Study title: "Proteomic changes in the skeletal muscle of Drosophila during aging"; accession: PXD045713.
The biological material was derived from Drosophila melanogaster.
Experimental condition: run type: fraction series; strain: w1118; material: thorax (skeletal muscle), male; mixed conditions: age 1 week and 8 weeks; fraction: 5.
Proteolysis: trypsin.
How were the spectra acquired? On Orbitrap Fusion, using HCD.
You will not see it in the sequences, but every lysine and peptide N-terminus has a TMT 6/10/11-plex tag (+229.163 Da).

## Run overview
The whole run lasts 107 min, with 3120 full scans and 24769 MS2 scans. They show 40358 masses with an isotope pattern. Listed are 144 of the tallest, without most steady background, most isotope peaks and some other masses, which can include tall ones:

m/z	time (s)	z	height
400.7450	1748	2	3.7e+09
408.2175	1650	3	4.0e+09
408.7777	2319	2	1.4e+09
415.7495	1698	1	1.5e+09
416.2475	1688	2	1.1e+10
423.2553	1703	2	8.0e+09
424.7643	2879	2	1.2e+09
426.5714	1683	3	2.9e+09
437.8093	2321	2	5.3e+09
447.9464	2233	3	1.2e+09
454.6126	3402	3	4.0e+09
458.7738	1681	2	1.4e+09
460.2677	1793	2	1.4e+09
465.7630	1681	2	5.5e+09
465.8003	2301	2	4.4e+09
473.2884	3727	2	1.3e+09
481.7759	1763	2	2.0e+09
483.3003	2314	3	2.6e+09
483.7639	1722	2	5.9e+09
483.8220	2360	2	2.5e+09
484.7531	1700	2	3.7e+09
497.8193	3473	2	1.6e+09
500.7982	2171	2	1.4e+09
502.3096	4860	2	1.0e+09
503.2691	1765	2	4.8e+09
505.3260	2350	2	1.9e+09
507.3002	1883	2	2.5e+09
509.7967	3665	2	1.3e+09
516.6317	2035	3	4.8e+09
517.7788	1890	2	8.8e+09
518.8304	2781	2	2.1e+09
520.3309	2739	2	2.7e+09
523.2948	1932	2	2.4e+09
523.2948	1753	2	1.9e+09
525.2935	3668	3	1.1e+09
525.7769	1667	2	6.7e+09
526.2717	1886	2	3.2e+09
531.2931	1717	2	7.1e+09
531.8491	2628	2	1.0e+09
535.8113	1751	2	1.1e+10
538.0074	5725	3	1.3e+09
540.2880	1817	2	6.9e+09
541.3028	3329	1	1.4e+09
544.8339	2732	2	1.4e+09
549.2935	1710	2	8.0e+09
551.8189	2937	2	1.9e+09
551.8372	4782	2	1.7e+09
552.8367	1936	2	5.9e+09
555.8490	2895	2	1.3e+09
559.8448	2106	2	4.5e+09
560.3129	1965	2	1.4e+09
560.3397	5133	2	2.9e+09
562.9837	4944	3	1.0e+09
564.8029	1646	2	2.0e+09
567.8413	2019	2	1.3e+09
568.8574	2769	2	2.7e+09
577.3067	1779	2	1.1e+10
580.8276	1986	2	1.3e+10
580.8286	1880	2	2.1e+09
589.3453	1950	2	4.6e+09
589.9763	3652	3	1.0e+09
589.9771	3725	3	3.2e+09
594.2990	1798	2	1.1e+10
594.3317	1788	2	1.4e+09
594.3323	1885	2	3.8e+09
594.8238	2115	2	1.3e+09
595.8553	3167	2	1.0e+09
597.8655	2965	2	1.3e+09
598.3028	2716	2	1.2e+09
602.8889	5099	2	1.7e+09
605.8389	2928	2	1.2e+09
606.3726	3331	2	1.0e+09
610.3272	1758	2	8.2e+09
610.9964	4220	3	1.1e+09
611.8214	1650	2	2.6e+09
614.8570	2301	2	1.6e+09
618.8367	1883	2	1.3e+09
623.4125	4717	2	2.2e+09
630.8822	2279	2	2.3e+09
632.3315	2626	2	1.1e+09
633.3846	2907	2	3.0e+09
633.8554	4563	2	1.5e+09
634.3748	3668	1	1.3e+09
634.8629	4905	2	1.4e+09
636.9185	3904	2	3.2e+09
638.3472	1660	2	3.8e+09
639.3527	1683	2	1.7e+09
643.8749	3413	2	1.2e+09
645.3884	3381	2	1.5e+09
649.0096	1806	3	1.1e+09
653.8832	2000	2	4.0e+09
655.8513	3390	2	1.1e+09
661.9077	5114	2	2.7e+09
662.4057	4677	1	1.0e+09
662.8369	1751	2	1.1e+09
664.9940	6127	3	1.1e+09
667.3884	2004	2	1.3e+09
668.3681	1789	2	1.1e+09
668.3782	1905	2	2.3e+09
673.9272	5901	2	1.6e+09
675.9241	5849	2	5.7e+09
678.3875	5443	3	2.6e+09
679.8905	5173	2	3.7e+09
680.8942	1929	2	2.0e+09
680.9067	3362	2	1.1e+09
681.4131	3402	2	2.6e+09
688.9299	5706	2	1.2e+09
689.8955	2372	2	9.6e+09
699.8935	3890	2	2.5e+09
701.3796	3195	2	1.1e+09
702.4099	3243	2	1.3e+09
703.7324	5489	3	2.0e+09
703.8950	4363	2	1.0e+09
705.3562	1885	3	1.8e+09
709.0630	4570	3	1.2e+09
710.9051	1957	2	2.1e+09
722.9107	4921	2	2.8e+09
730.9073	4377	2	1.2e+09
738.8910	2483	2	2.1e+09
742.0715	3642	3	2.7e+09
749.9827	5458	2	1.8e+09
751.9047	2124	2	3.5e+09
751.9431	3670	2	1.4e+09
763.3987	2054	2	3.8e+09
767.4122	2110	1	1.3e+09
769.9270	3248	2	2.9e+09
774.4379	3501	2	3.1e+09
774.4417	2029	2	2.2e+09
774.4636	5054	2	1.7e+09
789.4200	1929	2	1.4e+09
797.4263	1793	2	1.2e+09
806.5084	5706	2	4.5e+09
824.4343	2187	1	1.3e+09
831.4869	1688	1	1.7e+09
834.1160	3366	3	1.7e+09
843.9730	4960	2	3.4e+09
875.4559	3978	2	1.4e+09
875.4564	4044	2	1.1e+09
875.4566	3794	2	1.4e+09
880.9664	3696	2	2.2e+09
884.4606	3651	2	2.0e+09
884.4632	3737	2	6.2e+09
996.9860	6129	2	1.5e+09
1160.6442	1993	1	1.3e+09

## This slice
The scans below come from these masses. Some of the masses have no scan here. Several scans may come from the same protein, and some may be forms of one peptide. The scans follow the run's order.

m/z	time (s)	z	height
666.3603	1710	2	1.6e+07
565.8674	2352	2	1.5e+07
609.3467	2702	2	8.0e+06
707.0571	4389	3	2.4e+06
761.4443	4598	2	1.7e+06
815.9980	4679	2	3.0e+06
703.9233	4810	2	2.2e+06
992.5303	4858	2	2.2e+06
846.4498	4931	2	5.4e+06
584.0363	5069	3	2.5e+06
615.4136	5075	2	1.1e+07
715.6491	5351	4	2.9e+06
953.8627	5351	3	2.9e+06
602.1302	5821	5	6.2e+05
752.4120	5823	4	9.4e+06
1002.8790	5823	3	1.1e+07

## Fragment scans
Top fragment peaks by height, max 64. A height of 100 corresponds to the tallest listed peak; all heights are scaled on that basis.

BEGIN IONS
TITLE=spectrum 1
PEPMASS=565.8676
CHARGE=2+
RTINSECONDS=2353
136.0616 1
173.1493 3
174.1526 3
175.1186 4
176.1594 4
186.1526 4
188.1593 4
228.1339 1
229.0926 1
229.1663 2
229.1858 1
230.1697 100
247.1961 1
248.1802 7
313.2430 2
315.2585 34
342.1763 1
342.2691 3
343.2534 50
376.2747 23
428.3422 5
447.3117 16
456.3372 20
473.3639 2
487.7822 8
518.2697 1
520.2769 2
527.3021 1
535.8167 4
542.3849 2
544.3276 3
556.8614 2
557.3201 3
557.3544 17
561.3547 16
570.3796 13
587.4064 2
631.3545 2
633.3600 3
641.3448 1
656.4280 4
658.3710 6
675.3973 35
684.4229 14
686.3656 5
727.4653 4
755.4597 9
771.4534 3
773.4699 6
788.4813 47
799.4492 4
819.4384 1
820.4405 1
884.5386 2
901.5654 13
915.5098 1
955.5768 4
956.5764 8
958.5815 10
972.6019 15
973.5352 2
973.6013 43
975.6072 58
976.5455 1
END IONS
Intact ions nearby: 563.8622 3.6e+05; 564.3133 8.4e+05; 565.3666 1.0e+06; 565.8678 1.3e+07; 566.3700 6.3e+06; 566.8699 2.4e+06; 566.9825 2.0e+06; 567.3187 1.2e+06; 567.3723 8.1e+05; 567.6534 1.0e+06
Fragment annotation:
cleaved tag 230.1697
b1 343.2534
y6 788.4813
y5 675.3973
a1 315.2585
y1 376.2747
b2 456.3372
parent-NH3(2+) 557.3544
y2 447.3117
y4 561.3547
b5 684.4229
b3 570.3796
b6 755.4597
y5-NH3 658.3710
a2 428.3422
a6 727.4653
a5 656.4280
y6-NH3 771.4534
y4-NH3 544.3276
a3 542.3849
parent-H2O(2+) 556.8614
internal INGG 342.1763
internal IN 228.1339
internal NGG 229.0926
Putative peptide: LINGGAK (prob. 0.99)
Protein: Protein cup (cup, Q9VMA3)

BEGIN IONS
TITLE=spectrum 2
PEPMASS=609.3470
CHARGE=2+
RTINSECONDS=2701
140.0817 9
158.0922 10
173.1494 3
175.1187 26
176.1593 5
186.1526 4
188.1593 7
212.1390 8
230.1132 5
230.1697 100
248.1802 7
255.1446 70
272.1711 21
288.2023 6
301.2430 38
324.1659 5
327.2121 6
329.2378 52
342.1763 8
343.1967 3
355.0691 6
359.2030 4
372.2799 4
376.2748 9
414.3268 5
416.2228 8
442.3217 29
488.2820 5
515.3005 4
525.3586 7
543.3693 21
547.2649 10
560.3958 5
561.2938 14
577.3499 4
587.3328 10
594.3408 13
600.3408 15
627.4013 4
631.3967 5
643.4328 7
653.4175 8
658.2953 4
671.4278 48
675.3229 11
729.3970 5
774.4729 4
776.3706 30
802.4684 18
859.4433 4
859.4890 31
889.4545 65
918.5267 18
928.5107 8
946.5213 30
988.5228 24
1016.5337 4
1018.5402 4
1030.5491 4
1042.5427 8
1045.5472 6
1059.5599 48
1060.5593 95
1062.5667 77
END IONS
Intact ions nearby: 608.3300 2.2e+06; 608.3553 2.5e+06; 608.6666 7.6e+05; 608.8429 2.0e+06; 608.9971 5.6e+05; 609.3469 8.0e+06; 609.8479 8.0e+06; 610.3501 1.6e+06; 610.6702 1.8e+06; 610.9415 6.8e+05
Fragment annotation:
cleaved tag 230.1697
y2-NH3 255.1446
y8 889.4545
b1 329.2378
b4 671.4278
a1 301.2430
b6 859.4890
y7 776.3706
b7 946.5213
b2 442.3217
y1 175.1187
y2 272.1711
b3 543.3693
b5 802.4684
a7 918.5267
parent-H2O(2+) 600.3408
y6 675.3229
y1-NH3 158.0922
y5 547.2649
b4-H2O 653.4175
b7-H2O 928.5107
y4 416.2228
y3-NH3 342.1763
b3-H2O 525.3586
a4 643.4328
internal TQ 230.1132
a2 414.3268
a5 774.4729
y3 359.2030
y6-NH3 658.2953
internal LTQ 343.1967
Putative peptide: VLTQMGSPR (prob. 0.99)
Protein: Mothers against decapentaplegic homolog (Smox, Q9TZQ2)

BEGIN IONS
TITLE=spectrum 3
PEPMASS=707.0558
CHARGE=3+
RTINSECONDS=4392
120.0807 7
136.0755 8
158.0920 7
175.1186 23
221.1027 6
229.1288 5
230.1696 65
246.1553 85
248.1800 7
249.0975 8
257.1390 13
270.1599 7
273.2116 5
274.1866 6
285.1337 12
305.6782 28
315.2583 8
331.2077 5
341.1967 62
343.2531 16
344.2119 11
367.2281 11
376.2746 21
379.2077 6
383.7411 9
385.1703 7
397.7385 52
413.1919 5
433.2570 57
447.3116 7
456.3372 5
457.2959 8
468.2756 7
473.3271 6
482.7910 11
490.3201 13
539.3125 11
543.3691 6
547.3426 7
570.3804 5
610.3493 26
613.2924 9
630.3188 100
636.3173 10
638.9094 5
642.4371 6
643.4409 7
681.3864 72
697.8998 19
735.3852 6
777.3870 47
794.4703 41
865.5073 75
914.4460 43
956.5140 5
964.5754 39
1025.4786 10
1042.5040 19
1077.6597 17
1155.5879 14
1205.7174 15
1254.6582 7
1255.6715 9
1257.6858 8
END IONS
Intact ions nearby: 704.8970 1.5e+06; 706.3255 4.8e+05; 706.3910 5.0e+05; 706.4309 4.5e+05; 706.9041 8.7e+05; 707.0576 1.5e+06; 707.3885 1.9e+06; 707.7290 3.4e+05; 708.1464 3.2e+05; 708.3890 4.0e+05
Fragment annotation:
y6 630.3188
y2 246.1553
b7 865.5073
b5 681.3864
cleaved tag 230.1696
b5(2+) 341.1967
b7(2+) 433.2570
b6(2+) 397.7385
y7 777.3870
y8 914.4460
b6 794.4703
b8 964.5754
b4(2+) 305.6782
b4 610.3493
y1 175.1186
y9 1042.5040
b9 1077.6597
b10 1205.7174
y10 1155.5879
internal HF-CO 257.1390
internal HF 285.1337
b8(2+) 482.7910
b3 539.3125
b1 367.2281
y9-NH3 1025.4786
y6-NH3 613.2924
y11 13C 1255.6715
y1-NH3 158.0920
y11 1254.6582
internal PATD 385.1703
b2 468.2756
F immonium 120.0807
b3(2+) 270.1599
internal LQH 379.2077
y2-NH3 229.1288
internal QHF 413.1919
Putative peptide: HTAAALAVLQHFPATDAR (prob. 0.99)
Protein: Decaprenyl diphosphate synthase subunit 2, isoform A (Pdss2, Q9VP87)

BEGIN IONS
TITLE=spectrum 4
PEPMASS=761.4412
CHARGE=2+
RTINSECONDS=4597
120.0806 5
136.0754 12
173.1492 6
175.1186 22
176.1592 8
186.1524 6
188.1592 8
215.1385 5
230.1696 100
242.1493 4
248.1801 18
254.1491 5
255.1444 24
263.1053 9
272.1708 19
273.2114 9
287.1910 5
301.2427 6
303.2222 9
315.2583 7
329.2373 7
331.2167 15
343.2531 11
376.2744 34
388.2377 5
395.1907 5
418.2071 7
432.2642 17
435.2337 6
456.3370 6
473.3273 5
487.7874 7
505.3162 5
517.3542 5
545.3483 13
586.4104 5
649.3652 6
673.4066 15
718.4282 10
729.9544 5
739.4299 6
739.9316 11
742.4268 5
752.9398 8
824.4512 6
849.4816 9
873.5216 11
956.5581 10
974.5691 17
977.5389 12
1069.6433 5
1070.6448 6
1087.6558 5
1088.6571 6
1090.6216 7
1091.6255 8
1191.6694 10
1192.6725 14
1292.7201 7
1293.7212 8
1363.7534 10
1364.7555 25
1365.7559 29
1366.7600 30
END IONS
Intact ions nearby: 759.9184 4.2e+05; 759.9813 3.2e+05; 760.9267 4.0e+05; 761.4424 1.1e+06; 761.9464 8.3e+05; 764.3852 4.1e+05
Fragment annotation:
cleaved tag 230.1696
y2-NH3 255.1444
y1 175.1186
y2 272.1708
b2 432.2642
b7 974.5691
b4 673.4066
b1 331.2167
y10 13C 1192.6725
b3 545.3483
y8 977.5389
Y immonium 136.0754
b6 873.5216
b7-H2O 956.5581
y10 1191.6694
y7 849.4816
a1 303.2222
y9 13C 1091.6255
y3-NH3 418.2071
y9 1090.6216
y3 435.2337
b8-H2O 13C 1070.6448
y5 649.3652
b8 13C 1088.6571
b8 1087.6558
b8-H2O 1069.6433
b5-H2O 742.4268
a3 517.3542
Putative peptide: TTIQSLTLYPR (prob. 0.99)
Protein: Symplekin (Sym, Q8MSU4)

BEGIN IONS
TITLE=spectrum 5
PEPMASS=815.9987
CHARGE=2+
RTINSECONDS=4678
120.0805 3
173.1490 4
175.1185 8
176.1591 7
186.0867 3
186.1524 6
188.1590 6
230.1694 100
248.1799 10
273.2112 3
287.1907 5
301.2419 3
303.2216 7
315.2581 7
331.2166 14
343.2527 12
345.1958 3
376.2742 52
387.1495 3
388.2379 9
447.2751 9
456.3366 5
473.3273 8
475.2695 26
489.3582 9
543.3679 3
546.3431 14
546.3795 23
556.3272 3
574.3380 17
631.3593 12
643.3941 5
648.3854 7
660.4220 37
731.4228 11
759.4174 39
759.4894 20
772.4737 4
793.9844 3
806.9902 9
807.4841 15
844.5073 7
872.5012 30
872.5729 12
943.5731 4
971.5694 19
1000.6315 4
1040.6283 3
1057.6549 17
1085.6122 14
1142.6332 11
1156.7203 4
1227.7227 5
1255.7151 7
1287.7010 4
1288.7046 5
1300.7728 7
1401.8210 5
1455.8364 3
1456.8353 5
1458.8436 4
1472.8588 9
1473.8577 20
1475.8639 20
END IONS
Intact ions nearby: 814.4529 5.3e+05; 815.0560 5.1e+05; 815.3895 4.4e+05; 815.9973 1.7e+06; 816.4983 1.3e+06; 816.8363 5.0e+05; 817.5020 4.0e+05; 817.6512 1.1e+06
Fragment annotation:
cleaved tag 230.1694
y1 376.2742
b6 759.4174
y4 660.4220
b7 872.5012
b3 475.2695
y3 546.3795
y5 759.4894
b8 971.5694
b4 574.3380
y8 1057.6549
parent-NH3(2+) 807.4841
a4 546.3431
b1 331.2166
b9 1085.6122
y6 872.5729
b5 631.3593
a6 731.4228
b10 1142.6332
parent-H2O(2+) 806.9902
y2 489.3582
b2 388.2379
a3 447.2751
a1 303.2216
y11 1300.7728
a7 844.5073
b11 1255.7151
y4-NH3 643.3941
a11 1227.7227
y9 1156.7203
a8 943.5731
y7 1000.6315
internal GQ 186.0867
b4-H2O 556.3272
y8-NH3 1040.6283
Putative peptide: TGSVGQLVNGLK (prob. 0.99)
Protein: Acyl-CoA synthetase X1 R (Acsx1R, Q9VDU3)

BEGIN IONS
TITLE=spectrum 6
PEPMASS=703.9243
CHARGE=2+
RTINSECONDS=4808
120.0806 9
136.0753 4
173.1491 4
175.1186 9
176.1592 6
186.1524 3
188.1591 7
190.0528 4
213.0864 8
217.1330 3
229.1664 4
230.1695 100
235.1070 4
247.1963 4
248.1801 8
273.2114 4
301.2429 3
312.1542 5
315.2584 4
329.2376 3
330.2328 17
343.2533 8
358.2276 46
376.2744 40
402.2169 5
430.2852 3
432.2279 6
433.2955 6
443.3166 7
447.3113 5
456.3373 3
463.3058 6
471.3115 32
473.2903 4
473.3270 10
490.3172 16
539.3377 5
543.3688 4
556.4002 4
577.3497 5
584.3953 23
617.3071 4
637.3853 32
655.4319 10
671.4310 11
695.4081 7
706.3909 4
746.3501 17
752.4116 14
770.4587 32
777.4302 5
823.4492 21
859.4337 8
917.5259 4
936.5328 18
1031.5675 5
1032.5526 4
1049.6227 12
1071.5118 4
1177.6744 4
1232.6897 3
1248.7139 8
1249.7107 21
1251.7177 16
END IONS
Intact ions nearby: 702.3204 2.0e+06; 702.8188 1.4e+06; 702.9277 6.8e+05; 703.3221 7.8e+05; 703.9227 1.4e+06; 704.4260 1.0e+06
Fragment annotation:
cleaved tag 230.1695
b1 358.2276
y1 376.2744
y3 637.3853
b2 471.3115
b5 770.4587
b3 584.3953
y5 823.4492
y6 936.5328
a1 330.2328
y2 490.3172
y4 752.4116
y7 1049.6227
b4 655.4319
F immonium 120.0806
parent-NH3(2+) 695.4081
a2 443.3166
b7 1031.5675
a3 556.4002
b6 917.5259
y2-NH3 473.2903
Putative peptide: QLLADFNK (prob. 0.99)
Protein: RH48588p (AIMP3, Q8MTU4)

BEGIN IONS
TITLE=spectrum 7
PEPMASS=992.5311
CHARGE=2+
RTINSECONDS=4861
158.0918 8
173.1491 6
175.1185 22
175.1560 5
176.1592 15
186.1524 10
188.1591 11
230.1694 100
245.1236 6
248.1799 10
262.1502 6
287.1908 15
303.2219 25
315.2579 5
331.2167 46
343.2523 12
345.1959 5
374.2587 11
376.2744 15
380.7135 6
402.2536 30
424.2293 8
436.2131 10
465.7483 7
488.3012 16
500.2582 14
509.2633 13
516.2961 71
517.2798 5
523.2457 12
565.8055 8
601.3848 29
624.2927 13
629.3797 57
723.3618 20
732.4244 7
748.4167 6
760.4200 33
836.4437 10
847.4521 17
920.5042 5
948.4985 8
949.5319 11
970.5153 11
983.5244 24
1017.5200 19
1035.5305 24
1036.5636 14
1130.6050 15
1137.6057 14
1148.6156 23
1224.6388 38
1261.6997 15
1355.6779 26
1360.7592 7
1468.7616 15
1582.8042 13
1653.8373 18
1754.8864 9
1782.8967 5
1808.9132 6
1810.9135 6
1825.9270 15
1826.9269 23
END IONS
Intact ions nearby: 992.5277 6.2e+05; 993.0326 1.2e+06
Fragment annotation:
cleaved tag 230.1694
b3 516.2961
b4 629.3797
b1 331.2167
y12 1224.6388
b5 760.4200
b2 402.2536
a4 601.3848
y13 1355.6779
a1 303.2219
parent-H2O(2+) 983.5244
b8 1035.5305
b9 1148.6156
y1 175.1185
y7 723.3618
b8-H2O 1017.5200
y16 1653.8373
b6 847.4521
a3 488.3012
b10 1261.6997
y14 1468.7616
b9-H2O 1130.6050
y11 1137.6057
y10 1036.5636
y6 624.2927
y15 1582.8042
y5 523.2457
a2 374.2587
y9 949.5319
y8 836.4437
y4 436.2131
b7 948.4985
y1-NH3 158.0918
a5 732.4244
b11 1360.7592
y2 262.1502
y2-NH3 245.1236
a7 920.5042
Putative peptide: TANLMSTSLIVTSSSSR (prob. 0.99)
Protein: Ensconsin, isoform F (ens, A8JNK1)

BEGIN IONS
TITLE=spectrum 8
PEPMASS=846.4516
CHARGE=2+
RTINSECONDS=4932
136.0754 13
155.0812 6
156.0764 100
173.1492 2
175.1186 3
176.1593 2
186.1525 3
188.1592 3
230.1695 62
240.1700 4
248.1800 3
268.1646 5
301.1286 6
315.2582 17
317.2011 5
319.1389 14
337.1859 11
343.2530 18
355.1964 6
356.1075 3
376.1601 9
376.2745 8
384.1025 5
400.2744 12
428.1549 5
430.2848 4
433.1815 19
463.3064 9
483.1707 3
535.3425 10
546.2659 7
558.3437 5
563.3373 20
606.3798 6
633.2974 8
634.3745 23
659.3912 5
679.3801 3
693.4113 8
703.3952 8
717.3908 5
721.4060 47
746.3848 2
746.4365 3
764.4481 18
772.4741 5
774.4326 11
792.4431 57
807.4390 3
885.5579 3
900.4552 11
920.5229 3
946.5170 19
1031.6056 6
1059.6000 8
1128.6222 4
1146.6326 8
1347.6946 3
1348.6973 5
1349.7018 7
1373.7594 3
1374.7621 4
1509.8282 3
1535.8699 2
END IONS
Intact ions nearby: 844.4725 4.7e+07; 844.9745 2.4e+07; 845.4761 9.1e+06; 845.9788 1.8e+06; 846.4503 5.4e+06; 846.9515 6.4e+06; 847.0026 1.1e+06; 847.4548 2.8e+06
Fragment annotation:
y1 156.0764
cleaved tag 230.1695
b6 792.4431
b5 721.4060
b4 634.3745
b3 563.3373
y4 433.1815
b8 946.5170
b1 343.2530
a6 764.4481
a1 315.2582
y2 319.1389
Y immonium 136.0754
b2 400.2744
b6-H2O 774.4326
y9 900.4552
a3 535.3425
y3 376.1601
b5-H2O 703.3952
y6 633.2974
b9 1059.6000
a5 693.4113
b10 1146.6326
y5 546.2659
internal PGLS 355.1964
a9 1031.6056
y2-H2O 301.1286
internal PG 155.0812
a4 606.3798
internal PGL 268.1646
b10-H2O 1128.6222
b13 13C 1374.7621
b13 1373.7594
y7 746.3848
Putative peptide: IGYASAPGLSLGGYH (prob. 0.99)
Protein: IP07124p (CG15008, Q4V5H9)

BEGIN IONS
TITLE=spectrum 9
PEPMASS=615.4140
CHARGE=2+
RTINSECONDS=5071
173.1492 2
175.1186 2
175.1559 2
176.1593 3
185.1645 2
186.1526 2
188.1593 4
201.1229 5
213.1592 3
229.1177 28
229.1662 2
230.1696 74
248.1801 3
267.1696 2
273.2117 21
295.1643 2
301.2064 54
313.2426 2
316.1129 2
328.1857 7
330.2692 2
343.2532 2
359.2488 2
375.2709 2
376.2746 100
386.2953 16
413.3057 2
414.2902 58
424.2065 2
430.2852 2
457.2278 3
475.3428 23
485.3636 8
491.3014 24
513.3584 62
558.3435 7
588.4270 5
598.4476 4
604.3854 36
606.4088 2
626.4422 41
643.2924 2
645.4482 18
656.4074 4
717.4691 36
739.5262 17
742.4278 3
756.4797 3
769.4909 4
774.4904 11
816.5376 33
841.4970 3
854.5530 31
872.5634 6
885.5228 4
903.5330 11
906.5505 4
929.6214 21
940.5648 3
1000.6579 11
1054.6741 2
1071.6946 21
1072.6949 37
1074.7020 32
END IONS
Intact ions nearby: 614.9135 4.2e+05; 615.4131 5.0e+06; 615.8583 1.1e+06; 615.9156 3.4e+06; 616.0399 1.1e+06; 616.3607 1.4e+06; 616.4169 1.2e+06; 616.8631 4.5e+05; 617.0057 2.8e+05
Fragment annotation:
y1 376.2746
cleaved tag 230.1696
b3 513.3584
b2 414.2902
b1 301.2064
b4 626.4422
y3 604.3854
y4 717.4691
y5 816.5376
b6 854.5530
internal LD 229.1177
y2 491.3014
y6 929.6214
a1 273.2117
b5 739.5262
a2 386.2953
a3 485.3636
internal LD-CO 201.1229
a4 598.4476
internal IV 213.1592
internal IV-CO 185.1645
parent-H2O(2+) 606.4088
y1-NH3 359.2488
Putative peptide: AIVILDK (prob. 0.99)
Protein: Rho-type guanine nucleotide exchange factor, isoform F (RtGEF, A8DZ19)

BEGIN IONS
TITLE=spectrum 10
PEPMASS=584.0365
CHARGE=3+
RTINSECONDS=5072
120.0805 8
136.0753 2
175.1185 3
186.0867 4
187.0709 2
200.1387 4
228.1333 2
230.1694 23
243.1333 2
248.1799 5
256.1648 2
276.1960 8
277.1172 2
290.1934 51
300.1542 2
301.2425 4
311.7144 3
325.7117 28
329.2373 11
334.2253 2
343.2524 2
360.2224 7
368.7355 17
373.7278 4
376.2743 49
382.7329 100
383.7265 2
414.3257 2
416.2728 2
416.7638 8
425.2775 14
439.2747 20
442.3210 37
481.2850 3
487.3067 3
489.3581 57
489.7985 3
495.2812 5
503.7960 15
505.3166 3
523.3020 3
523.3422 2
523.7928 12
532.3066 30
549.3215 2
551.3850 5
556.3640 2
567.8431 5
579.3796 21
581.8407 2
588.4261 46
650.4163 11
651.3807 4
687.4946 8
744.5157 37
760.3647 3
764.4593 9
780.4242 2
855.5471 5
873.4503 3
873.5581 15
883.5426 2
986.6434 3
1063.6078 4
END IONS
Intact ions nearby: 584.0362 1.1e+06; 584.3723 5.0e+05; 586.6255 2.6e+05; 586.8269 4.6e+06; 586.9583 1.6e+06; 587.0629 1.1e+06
Fragment annotation:
b5(2+) 382.7329
y2 489.3581
b3(2+) 290.1934
y1 376.2743
y3 588.4261
y5 744.5157
b2 442.3210
b8(2+) 532.3066
b4(2+) 325.7117
cleaved tag 230.1694
b3 579.3796
b6(2+) 439.2747
b7(2+) 503.7960
y6 873.5581
b8-NH3(2+) 523.7928
b4 650.4163
b1 329.2373
b5 764.4593
y4 687.4946
y6-H2O 855.5471
a3 551.3850
b7-NH3(2+) 495.2812
internal NL-CO 200.1387
internal AN 186.0867
b5-H2O(2+) 373.7278
a1 301.2425
b8 1063.6078
y7 986.6434
b8-H2O(2+) 523.3020
internal LEG 300.1542
internal NL 228.1333
internal LE 243.1333
internal EG 187.0709
b9(2+) 581.8407
internal GVV 256.1648
a2 414.3257
Putative peptide: VLHANLEGVVLK (prob. 0.99)
Protein: DNA ligase (DNAlig3, Q9VG84)

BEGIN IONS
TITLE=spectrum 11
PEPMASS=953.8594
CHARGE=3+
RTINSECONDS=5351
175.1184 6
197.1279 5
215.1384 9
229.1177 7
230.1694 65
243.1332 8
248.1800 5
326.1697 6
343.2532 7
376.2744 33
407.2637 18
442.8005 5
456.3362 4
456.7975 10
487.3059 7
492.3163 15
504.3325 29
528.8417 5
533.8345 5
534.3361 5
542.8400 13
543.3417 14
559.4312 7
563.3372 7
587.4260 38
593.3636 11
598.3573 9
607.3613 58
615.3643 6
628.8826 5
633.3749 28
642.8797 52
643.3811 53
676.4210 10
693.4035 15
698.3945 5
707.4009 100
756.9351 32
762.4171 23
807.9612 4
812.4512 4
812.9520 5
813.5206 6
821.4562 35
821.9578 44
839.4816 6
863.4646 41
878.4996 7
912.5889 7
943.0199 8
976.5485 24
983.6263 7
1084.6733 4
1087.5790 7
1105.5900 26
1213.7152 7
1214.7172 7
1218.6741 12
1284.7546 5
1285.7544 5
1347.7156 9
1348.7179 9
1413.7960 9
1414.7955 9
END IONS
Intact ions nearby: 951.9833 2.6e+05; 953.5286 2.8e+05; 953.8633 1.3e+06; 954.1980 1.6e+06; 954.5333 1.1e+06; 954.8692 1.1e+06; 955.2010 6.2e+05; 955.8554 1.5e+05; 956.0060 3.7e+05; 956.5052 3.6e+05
Fragment annotation:
b9(2+) 707.4009
cleaved tag 230.1694
b7(2+) 607.3613
b8(2+) 13C 643.3811
b8(2+) 642.8797
b11(2+) 13C 821.9578
y5 863.4646
b1 587.4260
b11(2+) 821.4562
y1 376.2744
b10(2+) 756.9351
y2 504.3325
y3 633.3749
y7 1105.5900
y6 976.5485
y4 762.4171
b3(2+) 407.2637
b5(2+) 492.3163
b6(2+) 13C 543.3417
b6(2+) 542.8400
y8 1218.6741
b4(2+) 456.7975
b9 13C 1414.7955
y9 13C 1348.7179
b7-H2O(2+) 598.3573
y9 1347.7156
b9 1413.7960
internal LT 215.1384
internal EI 243.1332
a1 559.4312
b7 13C 1214.7172
b5 983.6263
b4 912.5889
y2-NH3 487.3059
b7 1213.7152
internal EV 229.1177
y7-H2O 1087.5790
b3 813.5206
internal PEV 326.1697
y3-H2O 615.3643
b11-H2O(2+) 13C 812.9520
internal LT-H2O 197.1279
b8 13C 1285.7544
b8 1284.7546
b6-H2O(2+) 13C 534.3361
b6-H2O(2+) 533.8345
b9-H2O(2+) 698.3945
b6 1084.6733
b11-H2O(2+) 812.4512
Putative peptide: KPEVATEAEVEIELTEEQK (prob. 0.99)
Protein: GH11341p (Rpn5, Q9V3Z4)

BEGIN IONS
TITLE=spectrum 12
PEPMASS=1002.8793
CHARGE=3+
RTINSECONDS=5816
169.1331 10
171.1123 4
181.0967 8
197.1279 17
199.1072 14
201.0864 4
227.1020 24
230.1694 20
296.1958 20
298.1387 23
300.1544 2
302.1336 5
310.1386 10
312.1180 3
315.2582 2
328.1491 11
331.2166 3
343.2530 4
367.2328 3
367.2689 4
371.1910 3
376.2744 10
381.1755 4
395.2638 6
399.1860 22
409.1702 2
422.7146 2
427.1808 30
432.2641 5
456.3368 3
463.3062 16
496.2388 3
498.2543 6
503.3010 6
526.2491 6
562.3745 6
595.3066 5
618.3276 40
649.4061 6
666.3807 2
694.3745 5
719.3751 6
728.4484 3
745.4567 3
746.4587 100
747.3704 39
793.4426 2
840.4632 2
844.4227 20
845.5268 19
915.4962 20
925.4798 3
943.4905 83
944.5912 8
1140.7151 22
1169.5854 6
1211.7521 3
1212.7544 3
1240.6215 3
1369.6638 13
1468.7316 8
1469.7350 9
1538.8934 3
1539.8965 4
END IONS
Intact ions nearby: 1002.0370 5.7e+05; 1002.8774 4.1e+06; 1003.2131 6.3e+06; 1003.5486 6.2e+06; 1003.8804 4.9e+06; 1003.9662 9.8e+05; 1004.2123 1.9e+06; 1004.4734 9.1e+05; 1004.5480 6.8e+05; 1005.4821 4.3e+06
Fragment annotation:
y5 746.4587
b7 943.4905
b4 618.3276
b5 747.3704
internal PEAE 427.1808
internal EP 227.1020
internal PEA 298.1387
internal PTEA 399.1860
y9 1140.7151
internal PVV 296.1958
a7 915.4962
b6 844.4227
cleaved tag 230.1694
y6 845.5268
internal PV 197.1279
y2 463.3062
internal PT 199.1072
b11 1369.6638
internal PTE 328.1491
internal PTE-H2O 310.1386
internal PV-CO 169.1331
y1 376.2744
b12 13C 1469.7350
internal PT-H2O 181.0967
y7 944.5912
b12 1468.7316
b3 503.3010
y4 649.4061
b9 1169.5854
y3 562.3745
internal PVVV 395.2638
internal PEAEV 526.2491
a5 719.3751
b2 432.2641
internal TEA 302.1336
internal PTEAPV 595.3066
internal PT-CO 171.1123
internal EA 201.0864
y13 13C 1539.8965
b10 1240.6215
b7-H2O 925.4798
b1 331.2166
y5-H2O 728.4484
internal APVV 367.2328
y10 13C 1212.7544
y10 1211.7521
internal PTEAP 496.2388
internal PSVS 371.1910
y13 1538.8934
internal AEV 300.1544
Putative peptide: TTADEPVPEAEVPTEAPVVVPSVSK (prob. 0.99)
Protein: Ensconsin, isoform F (ens, A8JNK1)

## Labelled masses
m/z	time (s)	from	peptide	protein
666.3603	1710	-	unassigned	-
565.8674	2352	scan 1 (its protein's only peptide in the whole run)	LINGGAK	cup (rests on one peptide)
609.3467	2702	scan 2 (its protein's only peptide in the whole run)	VLTQMGSPR	Smox (rests on one peptide)
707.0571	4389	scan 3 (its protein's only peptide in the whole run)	HTAAALAVLQHFPATDAR	Pdss2 (rests on one peptide)
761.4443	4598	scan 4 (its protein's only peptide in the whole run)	TTIQSLTLYPR	Sym (rests on one peptide)
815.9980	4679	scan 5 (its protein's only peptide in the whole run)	TGSVGQLVNGLK	Acsx1R (rests on one peptide)
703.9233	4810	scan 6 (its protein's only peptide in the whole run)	QLLADFNK	AIMP3 (rests on one peptide)
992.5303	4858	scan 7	TANLMSTSLIVTSSSSR	ens
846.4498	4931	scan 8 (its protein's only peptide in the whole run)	IGYASAPGLSLGGYH	IP07124p (Q4V5H9) (rests on one peptide)
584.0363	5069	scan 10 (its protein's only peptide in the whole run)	VLHANLEGVVLK	DNAlig3 (rests on one peptide)
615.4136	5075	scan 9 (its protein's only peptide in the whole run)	AIVILDK	RtGEF (rests on one peptide)
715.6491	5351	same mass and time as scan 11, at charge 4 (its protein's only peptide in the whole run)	KPEVATEAEVEIELTEEQK	Rpn5 (rests on one peptide)
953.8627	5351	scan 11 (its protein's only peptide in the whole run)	KPEVATEAEVEIELTEEQK	Rpn5 (rests on one peptide)
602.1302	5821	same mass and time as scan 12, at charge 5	TTADEPVPEAEVPTEAPVVVPSVSK	ens
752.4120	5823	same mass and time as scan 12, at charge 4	TTADEPVPEAEVPTEAPVVVPSVSK	ens
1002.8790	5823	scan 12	TTADEPVPEAEVPTEAPVVVPSVSK	ens

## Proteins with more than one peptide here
- Scans 7 and 12: 2 peptides of Ensconsin, isoform F (ens, A8JNK1). These scans cover residues 682-698 and 791-815 of its 1241 residues.